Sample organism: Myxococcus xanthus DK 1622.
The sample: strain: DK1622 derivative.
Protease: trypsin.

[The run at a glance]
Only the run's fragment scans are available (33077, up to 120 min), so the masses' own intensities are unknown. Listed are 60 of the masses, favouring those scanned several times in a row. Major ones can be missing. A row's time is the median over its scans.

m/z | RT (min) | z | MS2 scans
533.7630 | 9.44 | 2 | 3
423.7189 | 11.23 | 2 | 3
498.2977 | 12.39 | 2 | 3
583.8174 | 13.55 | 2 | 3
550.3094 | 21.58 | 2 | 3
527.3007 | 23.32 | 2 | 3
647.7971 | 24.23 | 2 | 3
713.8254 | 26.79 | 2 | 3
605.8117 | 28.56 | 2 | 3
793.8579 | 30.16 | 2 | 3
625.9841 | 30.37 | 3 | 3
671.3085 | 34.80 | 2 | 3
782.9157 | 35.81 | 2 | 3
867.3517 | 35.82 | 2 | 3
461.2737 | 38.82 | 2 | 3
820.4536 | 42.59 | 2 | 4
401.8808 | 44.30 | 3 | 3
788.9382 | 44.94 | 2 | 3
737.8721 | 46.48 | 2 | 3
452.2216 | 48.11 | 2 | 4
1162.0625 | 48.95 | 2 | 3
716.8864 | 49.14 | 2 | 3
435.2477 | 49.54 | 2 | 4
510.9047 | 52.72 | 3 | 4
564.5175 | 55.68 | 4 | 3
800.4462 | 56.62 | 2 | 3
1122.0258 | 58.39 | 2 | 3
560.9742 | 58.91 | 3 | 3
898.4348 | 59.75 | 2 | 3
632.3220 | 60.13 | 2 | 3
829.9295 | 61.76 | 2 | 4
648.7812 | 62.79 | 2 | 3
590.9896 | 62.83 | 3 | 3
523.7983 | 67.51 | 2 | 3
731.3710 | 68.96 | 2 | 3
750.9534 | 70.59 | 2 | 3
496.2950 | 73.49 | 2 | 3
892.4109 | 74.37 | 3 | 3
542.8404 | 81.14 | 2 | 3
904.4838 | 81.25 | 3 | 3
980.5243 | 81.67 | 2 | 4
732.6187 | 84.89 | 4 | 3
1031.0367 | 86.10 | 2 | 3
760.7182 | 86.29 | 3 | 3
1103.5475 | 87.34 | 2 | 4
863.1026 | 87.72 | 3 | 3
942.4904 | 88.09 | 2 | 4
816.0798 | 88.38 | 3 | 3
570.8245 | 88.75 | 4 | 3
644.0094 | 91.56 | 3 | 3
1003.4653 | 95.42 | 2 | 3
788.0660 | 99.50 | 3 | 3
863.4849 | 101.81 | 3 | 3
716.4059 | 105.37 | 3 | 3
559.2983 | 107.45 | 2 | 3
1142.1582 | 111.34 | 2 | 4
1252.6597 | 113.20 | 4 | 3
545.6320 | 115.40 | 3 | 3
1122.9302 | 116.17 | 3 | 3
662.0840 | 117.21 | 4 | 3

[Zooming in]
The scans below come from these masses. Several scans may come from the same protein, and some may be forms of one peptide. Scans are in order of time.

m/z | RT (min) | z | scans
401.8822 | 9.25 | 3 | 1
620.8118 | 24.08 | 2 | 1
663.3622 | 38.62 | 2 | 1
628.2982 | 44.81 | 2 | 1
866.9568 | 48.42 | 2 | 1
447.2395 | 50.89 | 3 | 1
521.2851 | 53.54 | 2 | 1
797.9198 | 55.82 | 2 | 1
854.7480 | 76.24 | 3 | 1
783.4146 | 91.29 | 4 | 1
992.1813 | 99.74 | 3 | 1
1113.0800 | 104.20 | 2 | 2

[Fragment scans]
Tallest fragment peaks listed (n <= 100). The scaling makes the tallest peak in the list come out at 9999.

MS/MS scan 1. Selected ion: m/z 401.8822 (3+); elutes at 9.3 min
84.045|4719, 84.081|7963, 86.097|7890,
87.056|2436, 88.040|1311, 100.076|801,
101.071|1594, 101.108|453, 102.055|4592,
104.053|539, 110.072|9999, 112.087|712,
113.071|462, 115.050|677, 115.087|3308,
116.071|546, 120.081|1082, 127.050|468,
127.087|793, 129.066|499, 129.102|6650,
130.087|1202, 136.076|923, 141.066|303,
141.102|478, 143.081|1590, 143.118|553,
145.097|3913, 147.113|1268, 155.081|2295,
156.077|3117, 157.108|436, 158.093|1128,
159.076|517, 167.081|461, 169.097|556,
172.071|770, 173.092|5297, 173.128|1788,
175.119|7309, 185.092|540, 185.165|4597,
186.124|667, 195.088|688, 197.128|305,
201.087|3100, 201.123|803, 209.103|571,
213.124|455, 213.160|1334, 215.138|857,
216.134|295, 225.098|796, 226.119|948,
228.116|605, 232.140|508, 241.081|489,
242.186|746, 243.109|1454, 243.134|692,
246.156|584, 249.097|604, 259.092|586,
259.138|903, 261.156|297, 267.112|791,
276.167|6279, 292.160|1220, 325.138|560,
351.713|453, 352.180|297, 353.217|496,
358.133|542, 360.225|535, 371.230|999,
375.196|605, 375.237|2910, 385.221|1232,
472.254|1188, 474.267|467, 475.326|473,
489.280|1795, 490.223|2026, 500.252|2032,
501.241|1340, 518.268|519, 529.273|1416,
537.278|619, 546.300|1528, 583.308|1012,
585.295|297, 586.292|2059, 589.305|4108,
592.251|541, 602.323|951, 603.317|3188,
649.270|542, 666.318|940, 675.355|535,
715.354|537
Likeliest peptide: KLEETGGNVTR 99%
From: Sigma-54 dependent DNA-binding response regulator (MXAN_3555, Q1D6H5)
Matched peaks:
84.081,Imm-K-17
86.097,Imm-L/I
175.119,y1
276.167,y2
84.045,Imm-E-18
102.055,Imm-E
603.317,y6
375.237,y3
87.056,Imm-N
586.292,y6-17
489.280,y4
546.300,y5
529.273,y5-17
292.160,b5-18^2+
472.254,y4-17
158.093,y1-17
583.308,b5-18
371.230,b3
602.323,parent^2+
259.138,y2-17
242.186,b2
112.087,Imm-R-17
715.354,b7
353.217,b3-18
101.108,a1
157.108,y1-18

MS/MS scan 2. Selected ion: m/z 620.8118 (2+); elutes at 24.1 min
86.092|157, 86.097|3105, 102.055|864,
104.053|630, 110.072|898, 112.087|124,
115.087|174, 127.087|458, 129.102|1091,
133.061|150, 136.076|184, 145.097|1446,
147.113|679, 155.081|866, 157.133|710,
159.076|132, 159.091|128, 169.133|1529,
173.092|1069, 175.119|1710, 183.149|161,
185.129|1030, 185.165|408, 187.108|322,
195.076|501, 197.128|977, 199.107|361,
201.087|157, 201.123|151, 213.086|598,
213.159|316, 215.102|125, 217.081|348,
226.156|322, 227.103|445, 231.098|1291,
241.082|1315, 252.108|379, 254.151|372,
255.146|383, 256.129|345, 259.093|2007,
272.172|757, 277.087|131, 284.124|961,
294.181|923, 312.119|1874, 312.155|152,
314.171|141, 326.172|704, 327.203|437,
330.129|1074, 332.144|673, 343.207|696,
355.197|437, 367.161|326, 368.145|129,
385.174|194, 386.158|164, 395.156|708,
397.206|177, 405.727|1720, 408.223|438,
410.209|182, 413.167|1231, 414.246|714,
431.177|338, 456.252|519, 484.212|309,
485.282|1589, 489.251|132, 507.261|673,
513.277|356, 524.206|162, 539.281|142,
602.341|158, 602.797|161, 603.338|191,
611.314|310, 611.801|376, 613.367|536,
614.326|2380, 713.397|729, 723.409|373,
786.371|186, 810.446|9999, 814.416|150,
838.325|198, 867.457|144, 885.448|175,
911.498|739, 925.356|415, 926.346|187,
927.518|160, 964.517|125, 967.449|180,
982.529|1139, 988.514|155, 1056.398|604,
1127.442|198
Likeliest peptide: EEATPVEAAAPR 99%
From: Molybdenum cofactor biosynthesis protein C (moaC, Q1DAX9)
Matched peaks:
810.446,y8
614.326,y6
259.093,b2
312.119,b3-18
405.727,y8^2+
175.119,y1
485.282,y5
169.133,internal PV-28
145.097,internal AT-28
241.082,b2-18
231.098,a2
413.167,b4-18
982.529,y10
330.129,b3
173.092,internal AT
197.128,internal PV
155.081,internal AT-18
102.055,a1
272.172,y2
911.498,y9
713.397,y7
414.246,y4
326.172,internal PVE
343.207,y3
456.252,y9^2+
255.146,y2-17
611.801,parent-18^2+
199.107,internal TP
431.177,b4
397.206,internal PVEA
201.087,internal EA
539.281,internal PVEAAA
964.517,y10-18
112.087,Imm-R-17

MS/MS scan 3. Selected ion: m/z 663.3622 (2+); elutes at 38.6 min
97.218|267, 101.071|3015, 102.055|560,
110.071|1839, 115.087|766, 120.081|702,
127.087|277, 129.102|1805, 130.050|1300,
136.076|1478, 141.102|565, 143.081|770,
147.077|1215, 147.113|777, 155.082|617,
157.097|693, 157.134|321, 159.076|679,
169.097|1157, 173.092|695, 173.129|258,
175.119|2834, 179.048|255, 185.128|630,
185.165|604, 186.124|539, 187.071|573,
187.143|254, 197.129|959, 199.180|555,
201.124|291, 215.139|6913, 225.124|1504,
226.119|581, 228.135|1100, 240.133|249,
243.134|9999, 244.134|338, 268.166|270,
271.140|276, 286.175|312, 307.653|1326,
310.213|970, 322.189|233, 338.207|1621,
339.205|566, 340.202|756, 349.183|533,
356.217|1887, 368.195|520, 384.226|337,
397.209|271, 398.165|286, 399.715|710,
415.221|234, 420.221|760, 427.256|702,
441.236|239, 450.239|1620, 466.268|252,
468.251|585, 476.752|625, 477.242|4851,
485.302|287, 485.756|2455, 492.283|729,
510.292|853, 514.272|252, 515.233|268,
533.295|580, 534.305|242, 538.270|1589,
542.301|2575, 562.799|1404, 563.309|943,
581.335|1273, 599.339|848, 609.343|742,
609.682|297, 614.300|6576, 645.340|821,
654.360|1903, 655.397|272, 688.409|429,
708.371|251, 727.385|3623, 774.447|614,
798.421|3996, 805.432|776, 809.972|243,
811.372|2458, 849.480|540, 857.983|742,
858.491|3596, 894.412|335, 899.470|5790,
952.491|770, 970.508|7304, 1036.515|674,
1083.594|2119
Likeliest peptide: ELIATALHGASSR 99%
From: Sigma-54 dependent DNA-binding response regulator (MXAN_3555, Q1D6H5)
Matched peaks:
243.134,b2
970.508,y10
215.139,a2
614.300,y6
899.470,y9
477.242,y5
798.421,y8
727.385,y7
175.119,y1
542.301,y11^2+
485.756,y10^2+
1083.594,y11
654.360,parent-18^2+
356.217,b3
110.071,Imm-H
338.207,b3-18
450.239,y9^2+
225.124,b2-18
307.653,y6^2+
581.335,b6-18
510.292,b5-18
599.339,b6
952.491,y10-18
420.221,y4
399.715,y8^2+
427.256,b4
173.092,internal AT
159.076,internal AS
185.128,internal IA
476.752,y10-18^2+
155.082,internal AT-18
533.295,y11-18^2+
102.055,a1
849.480,b8
349.183,y3
157.134,internal IA-28
286.175,internal IAT
268.166,internal IAT-18
441.236,y9-18^2+
322.189,internal ALH

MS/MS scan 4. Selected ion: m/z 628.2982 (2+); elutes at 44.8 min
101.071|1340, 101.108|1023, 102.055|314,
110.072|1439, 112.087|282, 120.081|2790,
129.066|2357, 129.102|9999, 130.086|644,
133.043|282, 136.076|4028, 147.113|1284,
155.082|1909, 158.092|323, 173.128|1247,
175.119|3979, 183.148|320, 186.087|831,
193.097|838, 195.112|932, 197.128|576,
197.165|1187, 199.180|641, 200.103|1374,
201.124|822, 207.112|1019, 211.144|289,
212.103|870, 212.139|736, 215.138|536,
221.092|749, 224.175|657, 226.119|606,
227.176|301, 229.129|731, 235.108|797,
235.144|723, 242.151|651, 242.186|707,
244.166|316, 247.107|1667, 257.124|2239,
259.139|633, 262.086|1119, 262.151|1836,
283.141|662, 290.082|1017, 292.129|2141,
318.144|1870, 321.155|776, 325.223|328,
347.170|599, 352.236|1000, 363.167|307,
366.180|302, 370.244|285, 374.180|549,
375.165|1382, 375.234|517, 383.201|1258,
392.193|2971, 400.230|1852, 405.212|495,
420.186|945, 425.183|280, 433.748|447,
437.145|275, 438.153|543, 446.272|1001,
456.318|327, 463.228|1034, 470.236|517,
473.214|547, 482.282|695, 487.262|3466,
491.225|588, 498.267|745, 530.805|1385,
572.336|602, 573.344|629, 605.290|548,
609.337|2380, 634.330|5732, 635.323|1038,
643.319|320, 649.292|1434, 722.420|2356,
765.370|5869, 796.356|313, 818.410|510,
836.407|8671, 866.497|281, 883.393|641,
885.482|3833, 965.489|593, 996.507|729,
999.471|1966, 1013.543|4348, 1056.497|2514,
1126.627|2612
Likeliest peptide: AGAGYAMFSPQR 99%
From: Adventurous gliding motility protein CglE (MXAN_4866, Q1D2U9)
Matched peaks:
836.407,y7
765.370,y6
634.330,y5
136.076,Imm-Y
175.119,y1
487.262,y4
392.193,a5
120.081,Imm-F
1056.497,y9
129.066,b2
257.124,b4
292.129,internal AGY
999.471,y8
400.230,y3
200.103,b3
101.071,a2
383.201,y3-17
463.228,a6
420.186,b5
186.087,internal GAG
229.129,a4
491.225,b6
374.180,y6-18^2+
473.214,b6-18
470.236,y4-17
158.092,y1-17
363.167,internal AGYA
112.087,Imm-R-17
Probably co-isolated: KLQYLYAVTR (2+, m/z 627.86): b2 242.186, b3 370.244, y3 375.234, y4 446.272, y5 609.337, y6 722.420, y7 885.482, y8 1013.543, y9 1126.627

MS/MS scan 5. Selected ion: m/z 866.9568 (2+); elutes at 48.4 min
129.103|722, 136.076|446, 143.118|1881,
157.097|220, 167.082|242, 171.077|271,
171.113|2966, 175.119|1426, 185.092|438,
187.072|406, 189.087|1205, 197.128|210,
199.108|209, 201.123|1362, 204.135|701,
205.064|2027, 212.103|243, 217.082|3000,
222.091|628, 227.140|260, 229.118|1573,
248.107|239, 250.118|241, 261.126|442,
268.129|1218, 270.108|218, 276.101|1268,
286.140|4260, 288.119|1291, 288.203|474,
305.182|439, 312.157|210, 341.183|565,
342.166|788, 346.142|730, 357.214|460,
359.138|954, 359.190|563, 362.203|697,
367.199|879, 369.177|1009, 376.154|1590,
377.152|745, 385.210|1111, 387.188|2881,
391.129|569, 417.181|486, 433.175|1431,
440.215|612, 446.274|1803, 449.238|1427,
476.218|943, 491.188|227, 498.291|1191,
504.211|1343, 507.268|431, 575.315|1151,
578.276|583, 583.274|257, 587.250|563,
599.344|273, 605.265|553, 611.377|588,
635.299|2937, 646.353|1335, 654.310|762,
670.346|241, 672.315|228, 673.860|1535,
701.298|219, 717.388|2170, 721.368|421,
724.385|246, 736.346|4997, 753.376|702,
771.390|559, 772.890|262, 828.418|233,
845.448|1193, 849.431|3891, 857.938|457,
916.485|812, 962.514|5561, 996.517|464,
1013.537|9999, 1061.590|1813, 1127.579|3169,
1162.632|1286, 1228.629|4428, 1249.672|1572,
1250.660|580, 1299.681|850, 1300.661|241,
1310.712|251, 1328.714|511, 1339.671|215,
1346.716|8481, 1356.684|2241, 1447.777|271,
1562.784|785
Likeliest peptide: VADTPSTVLITGESGTGK 90%
From: Sigma-54 dependent DNA-binding response regulator (MXAN_3555, Q1D6H5)
Matched peaks:
1346.716,y14
962.514,y10
736.346,y8
286.140,b3
849.431,y9
217.082,internal DT
171.113,b2
635.299,y7
387.188,b4
143.118,a2
1061.590,y11
1249.672,y13
673.860,y14^2+
449.238,y5
201.123,internal TV
288.119,internal ADT
1162.632,y12
268.129,b3-18
189.087,internal ST
498.291,internal PSTVL
385.210,internal PSTV
369.177,b4-18
1562.784,y16
654.310,b7-18
129.103,y1-18
753.376,b8-18
204.135,y2
362.203,y4
611.377,internal PSTVLI
578.276,y6
359.190,a4
771.390,b8
1328.714,y14-18
857.938,parent-18^2+
305.182,y3
185.092,internal PS
187.072,internal AD
171.077,internal ST-18
1447.777,y15
772.890,y16-18^2+
724.385,y15^2+
167.082,internal PS-18
672.315,b7
157.097,internal PS-28
270.108,internal ADT-18
199.108,internal TP
Probably co-isolated: DIM(+15.99)GATNPAQAAEGTIR (2+, m/z 866.42): y1 175.119, b2 229.118, y2 288.203, b3 376.154, b4 433.175, y4 446.274, b5 504.211, y5 575.315, y6 646.353, y7 717.388, y8 845.448, y9 916.485, y10 1013.537, y11 1127.579, y12 1228.629, y14 1356.684

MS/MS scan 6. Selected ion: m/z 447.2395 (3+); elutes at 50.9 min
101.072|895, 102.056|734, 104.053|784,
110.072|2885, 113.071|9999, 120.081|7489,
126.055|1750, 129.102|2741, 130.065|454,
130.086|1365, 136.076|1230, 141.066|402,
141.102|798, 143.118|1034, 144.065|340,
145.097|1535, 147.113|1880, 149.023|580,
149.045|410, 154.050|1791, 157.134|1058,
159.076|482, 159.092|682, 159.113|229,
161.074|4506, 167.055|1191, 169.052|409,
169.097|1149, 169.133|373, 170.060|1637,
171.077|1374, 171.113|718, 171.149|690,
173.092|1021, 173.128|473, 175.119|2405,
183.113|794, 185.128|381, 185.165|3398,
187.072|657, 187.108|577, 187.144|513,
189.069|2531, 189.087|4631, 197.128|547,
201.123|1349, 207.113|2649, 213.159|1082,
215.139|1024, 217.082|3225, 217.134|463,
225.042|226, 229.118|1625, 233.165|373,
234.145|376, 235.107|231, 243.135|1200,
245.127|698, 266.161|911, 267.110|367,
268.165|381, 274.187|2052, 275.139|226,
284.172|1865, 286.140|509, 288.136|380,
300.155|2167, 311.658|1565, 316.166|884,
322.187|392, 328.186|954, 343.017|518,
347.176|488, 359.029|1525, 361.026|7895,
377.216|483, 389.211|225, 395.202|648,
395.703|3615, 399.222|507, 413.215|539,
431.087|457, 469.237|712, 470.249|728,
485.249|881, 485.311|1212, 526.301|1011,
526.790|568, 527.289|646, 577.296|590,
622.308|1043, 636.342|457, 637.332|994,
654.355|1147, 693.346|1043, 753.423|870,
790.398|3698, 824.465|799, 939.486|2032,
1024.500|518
Likeliest peptide: GMVLDAVQLEHK 99%
From: Molybdenum cofactor biosynthesis protein C (moaC, Q1DAX9)
Matched peaks:
161.074,a2
110.072,Imm-H
129.102,y1-18
207.113,y3^2+
189.069,b2
300.155,internal LDA
939.486,y8
147.113,y1
284.172,y2
130.086,y1-17
654.355,y5
526.301,y4
637.332,y5-17
328.186,internal VLD
266.161,y2-18
101.072,Imm-Q
753.423,y6
824.465,y7
104.053,Imm-M
102.056,Imm-E
470.249,y8^2+
395.202,y3-18
527.289,y9^2+ iso1
526.790,y9^2+
413.215,y3
286.140,internal DAV
399.222,internal VLDA
377.216,y6^2+
636.342,y5-18
288.136,b3

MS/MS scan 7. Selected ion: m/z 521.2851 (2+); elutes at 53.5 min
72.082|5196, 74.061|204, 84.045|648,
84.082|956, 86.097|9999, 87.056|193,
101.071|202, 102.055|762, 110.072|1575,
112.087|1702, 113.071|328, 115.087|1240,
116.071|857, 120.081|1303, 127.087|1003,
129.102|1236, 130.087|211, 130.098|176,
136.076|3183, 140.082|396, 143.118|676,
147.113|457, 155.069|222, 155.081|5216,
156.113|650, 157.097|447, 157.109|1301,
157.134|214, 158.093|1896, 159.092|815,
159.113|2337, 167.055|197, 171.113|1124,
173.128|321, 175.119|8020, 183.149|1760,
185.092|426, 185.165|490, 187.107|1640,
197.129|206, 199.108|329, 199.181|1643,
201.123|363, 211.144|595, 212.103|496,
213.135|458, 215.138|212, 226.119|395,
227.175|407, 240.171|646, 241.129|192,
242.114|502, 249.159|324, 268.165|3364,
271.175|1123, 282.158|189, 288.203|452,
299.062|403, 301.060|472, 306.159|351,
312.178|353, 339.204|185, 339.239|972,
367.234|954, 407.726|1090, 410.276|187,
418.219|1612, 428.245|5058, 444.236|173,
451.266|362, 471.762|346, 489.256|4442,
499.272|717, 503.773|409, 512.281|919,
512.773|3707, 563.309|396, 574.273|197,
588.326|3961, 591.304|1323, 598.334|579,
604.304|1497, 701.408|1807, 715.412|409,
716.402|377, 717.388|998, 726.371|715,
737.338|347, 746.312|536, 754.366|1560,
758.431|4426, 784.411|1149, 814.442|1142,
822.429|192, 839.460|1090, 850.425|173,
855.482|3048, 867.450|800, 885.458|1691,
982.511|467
Likeliest peptide: RTWFYLR 99%
From: Adventurous gliding motility protein CglE (MXAN_4866, Q1D2U9)
Matched peaks:
86.097,Imm-L/I
175.119,y1
512.773,parent-17^2+
136.076,Imm-Y
158.093,y1-17
112.087,Imm-R-17
885.458,y6
754.366,b5
591.304,b4
120.081,Imm-F
157.109,y1-18
784.411,y5
271.175,y2-17
839.460,a6
512.281,parent-18^2+
159.092,Imm-W
867.450,b6
726.371,a5
598.334,y4
288.203,y2
563.309,a4
451.266,y3
737.338,b5-17
74.061,Imm-T
574.273,b4-17
241.129,b2-17
850.425,b6-17
444.236,b3
Probably co-isolated: VSPGLVAGWR (2+, m/z 521.30): b2 187.107, y3 418.219, y4 489.256, y5 588.326, y6 701.408, y7 758.431, y8 855.482

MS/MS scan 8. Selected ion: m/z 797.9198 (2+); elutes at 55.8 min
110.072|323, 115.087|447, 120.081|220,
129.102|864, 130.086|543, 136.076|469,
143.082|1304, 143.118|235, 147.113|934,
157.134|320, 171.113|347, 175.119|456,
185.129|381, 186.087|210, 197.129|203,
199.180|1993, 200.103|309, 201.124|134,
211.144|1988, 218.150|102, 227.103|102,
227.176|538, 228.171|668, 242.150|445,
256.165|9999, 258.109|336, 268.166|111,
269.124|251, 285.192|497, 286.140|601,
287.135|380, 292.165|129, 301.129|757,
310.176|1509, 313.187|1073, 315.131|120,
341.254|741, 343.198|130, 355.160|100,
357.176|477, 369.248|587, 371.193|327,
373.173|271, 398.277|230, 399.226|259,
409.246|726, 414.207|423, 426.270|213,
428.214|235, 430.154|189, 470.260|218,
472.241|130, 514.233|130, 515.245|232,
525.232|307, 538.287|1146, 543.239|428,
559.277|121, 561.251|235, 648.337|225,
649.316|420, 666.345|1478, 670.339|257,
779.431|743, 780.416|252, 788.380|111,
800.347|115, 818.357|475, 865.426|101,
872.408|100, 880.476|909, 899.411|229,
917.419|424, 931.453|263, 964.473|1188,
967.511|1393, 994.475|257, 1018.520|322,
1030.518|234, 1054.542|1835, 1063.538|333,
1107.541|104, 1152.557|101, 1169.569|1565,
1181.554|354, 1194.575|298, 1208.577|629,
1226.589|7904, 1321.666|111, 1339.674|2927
Likeliest peptide: AAIIGDSSTIQEVYK 99%
From: Sigma-54 dependent DNA-binding response regulator (MXAN_3555, Q1D6H5)
Matched peaks:
256.165,b3
1226.589,y11
1339.674,y12
199.180,internal II-28
1054.542,y9
1169.569,y10
310.176,y2
666.345,y5
967.511,y8
143.082,b2
538.287,y4
147.113,y1
880.476,y7
129.102,y1-18
779.431,y6
341.254,a4
409.246,y3
228.171,a3
1208.577,y11-18
286.140,internal IGD
369.248,b4
130.086,y1-17
227.176,internal II
357.176,internal QEV
136.076,Imm-Y
115.087,a2
242.150,internal IQ
649.316,y5-17
185.129,internal AI
171.113,internal IG
258.109,internal QE
371.193,internal IQE
157.134,internal AI-28
373.173,internal IGDS
399.226,internal IIGD
670.339,y12^2+
143.118,internal IG-28
398.277,a5
648.337,y5-18
470.260,internal IQEV
426.270,b5
343.198,internal TIQ
472.241,internal TIQE
292.165,y2-18
1321.666,y12-18

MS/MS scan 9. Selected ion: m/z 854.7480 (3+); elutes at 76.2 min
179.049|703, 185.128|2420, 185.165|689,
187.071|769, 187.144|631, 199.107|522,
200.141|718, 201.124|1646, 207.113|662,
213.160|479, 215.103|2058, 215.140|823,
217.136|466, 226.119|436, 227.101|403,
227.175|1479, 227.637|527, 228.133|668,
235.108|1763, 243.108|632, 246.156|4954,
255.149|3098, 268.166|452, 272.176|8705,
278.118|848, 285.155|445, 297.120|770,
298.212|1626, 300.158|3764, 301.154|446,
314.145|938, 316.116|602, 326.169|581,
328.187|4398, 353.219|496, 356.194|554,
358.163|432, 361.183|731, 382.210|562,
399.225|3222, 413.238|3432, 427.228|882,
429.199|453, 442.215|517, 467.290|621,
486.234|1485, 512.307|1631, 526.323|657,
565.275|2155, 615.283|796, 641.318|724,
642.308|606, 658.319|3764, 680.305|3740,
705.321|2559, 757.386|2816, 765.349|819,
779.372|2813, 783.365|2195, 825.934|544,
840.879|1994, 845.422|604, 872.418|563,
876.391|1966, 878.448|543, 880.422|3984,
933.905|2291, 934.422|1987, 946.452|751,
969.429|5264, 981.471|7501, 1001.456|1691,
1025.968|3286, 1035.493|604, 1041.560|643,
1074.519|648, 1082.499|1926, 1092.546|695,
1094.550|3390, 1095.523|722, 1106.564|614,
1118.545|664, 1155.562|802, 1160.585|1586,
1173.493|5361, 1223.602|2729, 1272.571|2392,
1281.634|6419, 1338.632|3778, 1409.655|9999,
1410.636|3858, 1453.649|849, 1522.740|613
Likeliest peptide: VDLALLADADGVHVGDEDVPAEDAR 99%
From: Thiamine-phosphate synthase (thiE, Q1D282)
Matched peaks:
1173.493,y11
969.429,y19^2+
246.156,y2
328.187,b3
300.158,internal DLA
658.319,y6
413.238,internal DLAL
1025.968,y20^2+
399.225,b4
757.386,y7
705.321,y13^2+
1272.571,y12
933.905,y18^2+
783.365,y15^2+
215.103,b2
840.879,y16^2+
876.391,y17^2+
1001.456,y9
512.307,b5
298.212,internal LAL
361.183,y3
316.116,internal AED
872.418,y8
268.166,internal VPA

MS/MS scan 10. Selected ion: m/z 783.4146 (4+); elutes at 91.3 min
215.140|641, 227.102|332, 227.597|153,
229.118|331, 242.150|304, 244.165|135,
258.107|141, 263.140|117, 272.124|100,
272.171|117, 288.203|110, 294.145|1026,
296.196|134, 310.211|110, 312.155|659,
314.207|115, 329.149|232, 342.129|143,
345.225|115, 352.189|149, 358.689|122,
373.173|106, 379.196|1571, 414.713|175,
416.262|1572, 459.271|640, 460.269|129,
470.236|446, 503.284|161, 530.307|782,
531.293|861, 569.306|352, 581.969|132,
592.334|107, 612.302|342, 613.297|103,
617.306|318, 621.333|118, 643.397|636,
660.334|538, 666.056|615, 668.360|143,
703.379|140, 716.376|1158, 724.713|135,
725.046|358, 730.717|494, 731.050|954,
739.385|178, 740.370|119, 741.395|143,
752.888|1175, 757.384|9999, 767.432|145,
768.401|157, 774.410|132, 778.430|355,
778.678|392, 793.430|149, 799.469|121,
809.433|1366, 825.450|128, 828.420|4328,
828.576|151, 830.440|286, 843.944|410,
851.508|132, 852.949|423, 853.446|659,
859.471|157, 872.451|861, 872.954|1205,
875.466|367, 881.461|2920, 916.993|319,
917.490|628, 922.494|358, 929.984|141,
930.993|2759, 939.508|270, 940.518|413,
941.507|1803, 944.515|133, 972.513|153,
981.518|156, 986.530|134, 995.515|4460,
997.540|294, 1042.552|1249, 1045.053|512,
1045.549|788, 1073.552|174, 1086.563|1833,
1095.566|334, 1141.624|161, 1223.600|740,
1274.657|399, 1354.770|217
Likeliest peptide: RTPDFVPLC(+57.02)HPIALSGVEVTLAPEDAGLR 99%
From: Molybdenum cofactor biosynthesis protein C (moaC, Q1DAX9)
Matched peaks:
757.384,y7
995.515,b18^2+
828.420,y8
881.461,b16^2+
930.993,b17^2+
1086.563,b20-18^2+
941.507,y9
416.262,y4
379.196,y7^2+
809.433,b14^2+
1042.552,y10
872.954,b16-17^2+
752.888,b13^2+
716.376,b6
731.050,b20^3+ iso1
872.451,b16-18^2+
531.293,y5
1045.549,b19^2+ iso1
1223.600,b10
853.446,b15^2+ iso1
215.140,internal TL
660.334,y6
1045.053,b19^2+
730.717,b20^3+
470.236,b4
852.949,b15^2+
843.944,b15-18^2+
612.302,b10^2+
1095.566,b20^2+
227.102,internal PE
229.118,internal VE
617.306,b5
242.150,internal AGL
414.713,y8^2+
1141.624,y11
342.129,internal PED
296.196,internal VTL-18
358.689,b6^2+
314.207,internal VTL
345.225,y3
310.211,internal VPL
288.203,y2
373.173,internal SGVE

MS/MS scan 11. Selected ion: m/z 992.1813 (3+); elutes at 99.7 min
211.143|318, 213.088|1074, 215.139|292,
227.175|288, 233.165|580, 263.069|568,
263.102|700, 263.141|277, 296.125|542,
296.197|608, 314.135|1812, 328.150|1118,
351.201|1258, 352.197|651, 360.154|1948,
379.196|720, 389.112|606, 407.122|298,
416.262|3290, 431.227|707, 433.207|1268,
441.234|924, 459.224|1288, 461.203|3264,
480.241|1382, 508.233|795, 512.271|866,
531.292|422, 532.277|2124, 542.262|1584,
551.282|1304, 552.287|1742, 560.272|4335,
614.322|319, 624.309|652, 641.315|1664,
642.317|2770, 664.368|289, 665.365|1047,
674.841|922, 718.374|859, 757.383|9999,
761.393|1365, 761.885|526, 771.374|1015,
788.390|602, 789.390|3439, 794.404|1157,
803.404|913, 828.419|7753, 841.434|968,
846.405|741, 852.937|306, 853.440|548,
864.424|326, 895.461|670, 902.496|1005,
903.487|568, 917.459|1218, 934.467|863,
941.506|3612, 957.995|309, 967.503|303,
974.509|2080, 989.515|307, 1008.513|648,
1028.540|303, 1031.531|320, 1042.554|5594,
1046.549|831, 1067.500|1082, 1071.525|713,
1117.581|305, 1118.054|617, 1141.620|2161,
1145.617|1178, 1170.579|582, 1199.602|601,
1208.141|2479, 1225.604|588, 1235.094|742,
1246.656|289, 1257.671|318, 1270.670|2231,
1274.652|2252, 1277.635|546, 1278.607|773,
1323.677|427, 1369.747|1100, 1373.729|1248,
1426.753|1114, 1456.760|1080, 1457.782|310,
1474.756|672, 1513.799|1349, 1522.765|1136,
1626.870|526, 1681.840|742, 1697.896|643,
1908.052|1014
Compared with scan 10, the neutral mass is about 156.11 Da lighter. The peaks in common include scan 10's y4, y5, y7, y7^2+, y8, y9, y10 and y11. Shifted by that mass, divided by the ion's charge: that scan's b4 to 314.135 (b3 here), b5 to 461.203 (b4 here), b6 to 560.272 (b5 here), b10 to 1067.500 (b9 here), b13^2+ to 674.841 (b12^2+ here).
Likeliest peptide: TPDFVPLC(+57.02)HPIALSGVEVTLAPEDAGLR 99%
From: Molybdenum cofactor biosynthesis protein C (moaC, Q1DAX9)
Matched peaks:
757.383,y7
828.419,y8
1042.554,y10
560.272,b5
941.506,y9
416.262,y4
461.203,b4
642.317,y6-18
1208.141,y23^2+
1270.670,y12
1141.620,y11
532.277,a5
360.154,internal PDF
314.135,b3
542.262,b5-18
1513.799,y15
459.224,internal PDFV
433.207,a4
917.459,b17^2+
794.404,b15-18^2+
1426.753,y14
1369.747,y13
1067.500,b9
213.088,internal PD
1908.052,y19
674.841,b12^2+
803.404,b15^2+
718.374,internal PLC(+57.02)HPI
508.233,internal PLC(+57.02)H
379.196,y7^2+
263.102,internal DF
1008.513,b19-18^2+
1697.896,y17
853.440,b16^2+ iso1
1277.635,b11
296.125,b3-18
1626.870,y16
531.292,y5
211.143,internal PL
1257.671,y24^2+
957.995,b18-18^2+
852.937,b16^2+
215.139,internal TL

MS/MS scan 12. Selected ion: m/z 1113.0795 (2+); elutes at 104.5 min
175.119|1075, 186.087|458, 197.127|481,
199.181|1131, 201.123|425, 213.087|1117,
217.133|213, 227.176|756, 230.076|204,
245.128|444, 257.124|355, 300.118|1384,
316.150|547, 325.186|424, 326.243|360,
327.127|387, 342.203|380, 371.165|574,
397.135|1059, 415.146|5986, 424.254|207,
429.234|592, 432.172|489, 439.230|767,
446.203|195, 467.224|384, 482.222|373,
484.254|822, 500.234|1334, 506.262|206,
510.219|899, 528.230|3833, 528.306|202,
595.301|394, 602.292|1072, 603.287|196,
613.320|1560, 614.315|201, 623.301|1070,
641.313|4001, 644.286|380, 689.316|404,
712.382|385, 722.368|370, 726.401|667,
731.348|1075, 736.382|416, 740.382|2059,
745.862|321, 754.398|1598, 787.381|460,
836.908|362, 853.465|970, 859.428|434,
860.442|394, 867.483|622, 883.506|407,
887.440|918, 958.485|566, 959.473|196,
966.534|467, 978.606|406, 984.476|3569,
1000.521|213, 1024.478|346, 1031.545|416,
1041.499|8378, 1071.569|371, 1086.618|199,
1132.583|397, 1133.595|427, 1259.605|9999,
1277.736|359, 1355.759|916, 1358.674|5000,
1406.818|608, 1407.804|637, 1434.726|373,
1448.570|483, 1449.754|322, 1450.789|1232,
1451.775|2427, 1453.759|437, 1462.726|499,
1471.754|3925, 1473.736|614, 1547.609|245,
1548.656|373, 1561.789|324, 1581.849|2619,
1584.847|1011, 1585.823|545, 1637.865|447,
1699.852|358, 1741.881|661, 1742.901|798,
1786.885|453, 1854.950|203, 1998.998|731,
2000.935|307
Likeliest peptide: LLPDSDILVFAGPGVEYYTR 99%
From: Adventurous gliding motility protein CglE (MXAN_4866, Q1D2U9)
Matched peaks:
1259.605,y11
1041.499,y9
415.146,internal PDSD
1358.674,y12
641.313,b6
1471.754,y13
528.230,internal PDSDI
984.476,y8
754.398,b7
613.320,a6
300.118,internal PDS
199.181,a2
213.087,internal PD
175.119,y1
602.292,y4
623.301,b6-18
1584.847,y14
439.230,y3
227.176,b2
1998.998,y18
726.401,a7
867.483,b8
429.234,internal SDIL
316.150,internal SDI
1786.885,y16
1453.759,y13-18
736.382,y13^2+
342.203,internal DIL
326.243,internal ILV
1699.852,y15
1024.478,y9-17

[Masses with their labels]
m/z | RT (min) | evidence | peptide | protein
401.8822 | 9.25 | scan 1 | KLEETGGNVTR | Sigma-54 dependent DNA-binding response regulator (Q1D6H5)
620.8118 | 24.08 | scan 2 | EEATPVEAAAPR | moaC
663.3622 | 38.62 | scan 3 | ELIATALHGASSR | Sigma-54 dependent DNA-binding response regulator (Q1D6H5)
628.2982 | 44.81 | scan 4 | AGAGYAMFSPQR | Adventurous gliding motility protein CglE (Q1D2U9)
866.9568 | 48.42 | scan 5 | VADTPSTVLITGESGTGK | Sigma-54 dependent DNA-binding response regulator (Q1D6H5)
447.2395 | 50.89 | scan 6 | GMVLDAVQLEHK | moaC
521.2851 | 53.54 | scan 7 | RTWFYLR | Adventurous gliding motility protein CglE (Q1D2U9)
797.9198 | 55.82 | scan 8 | AAIIGDSSTIQEVYK | Sigma-54 dependent DNA-binding response regulator (Q1D6H5)
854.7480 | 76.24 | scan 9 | VDLALLADADGVHVGDEDVPAEDAR | thiE
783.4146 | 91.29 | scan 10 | RTPDFVPLC(+57.02)HPIALSGVEVTLAPEDAGLR | moaC
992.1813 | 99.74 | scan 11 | TPDFVPLC(+57.02)HPIALSGVEVTLAPEDAGLR | moaC
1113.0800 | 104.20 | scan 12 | LLPDSDILVFAGPGVEYYTR | Adventurous gliding motility protein CglE (Q1D2U9)

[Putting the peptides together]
- Scans 1, 3, 5 and 8: 4 peptides of Sigma-54 dependent DNA-binding response regulator (MXAN_3555, Q1D6H5). These scans cover residues 135-149, 154-184 and 429-439 of its 474 residues.
- Scans 2, 6, 10 and 11: 4 peptides of Molybdenum cofactor biosynthesis protein C (moaC, Q1DAX9). These scans cover residues 56-84, 122-133 and 144-155 of its 164 residues.
- Scans 4, 7 and 12: 3 peptides of Adventurous gliding motility protein CglE (MXAN_4866, Q1D2U9). These scans cover residues 138-176 of its 209 residues.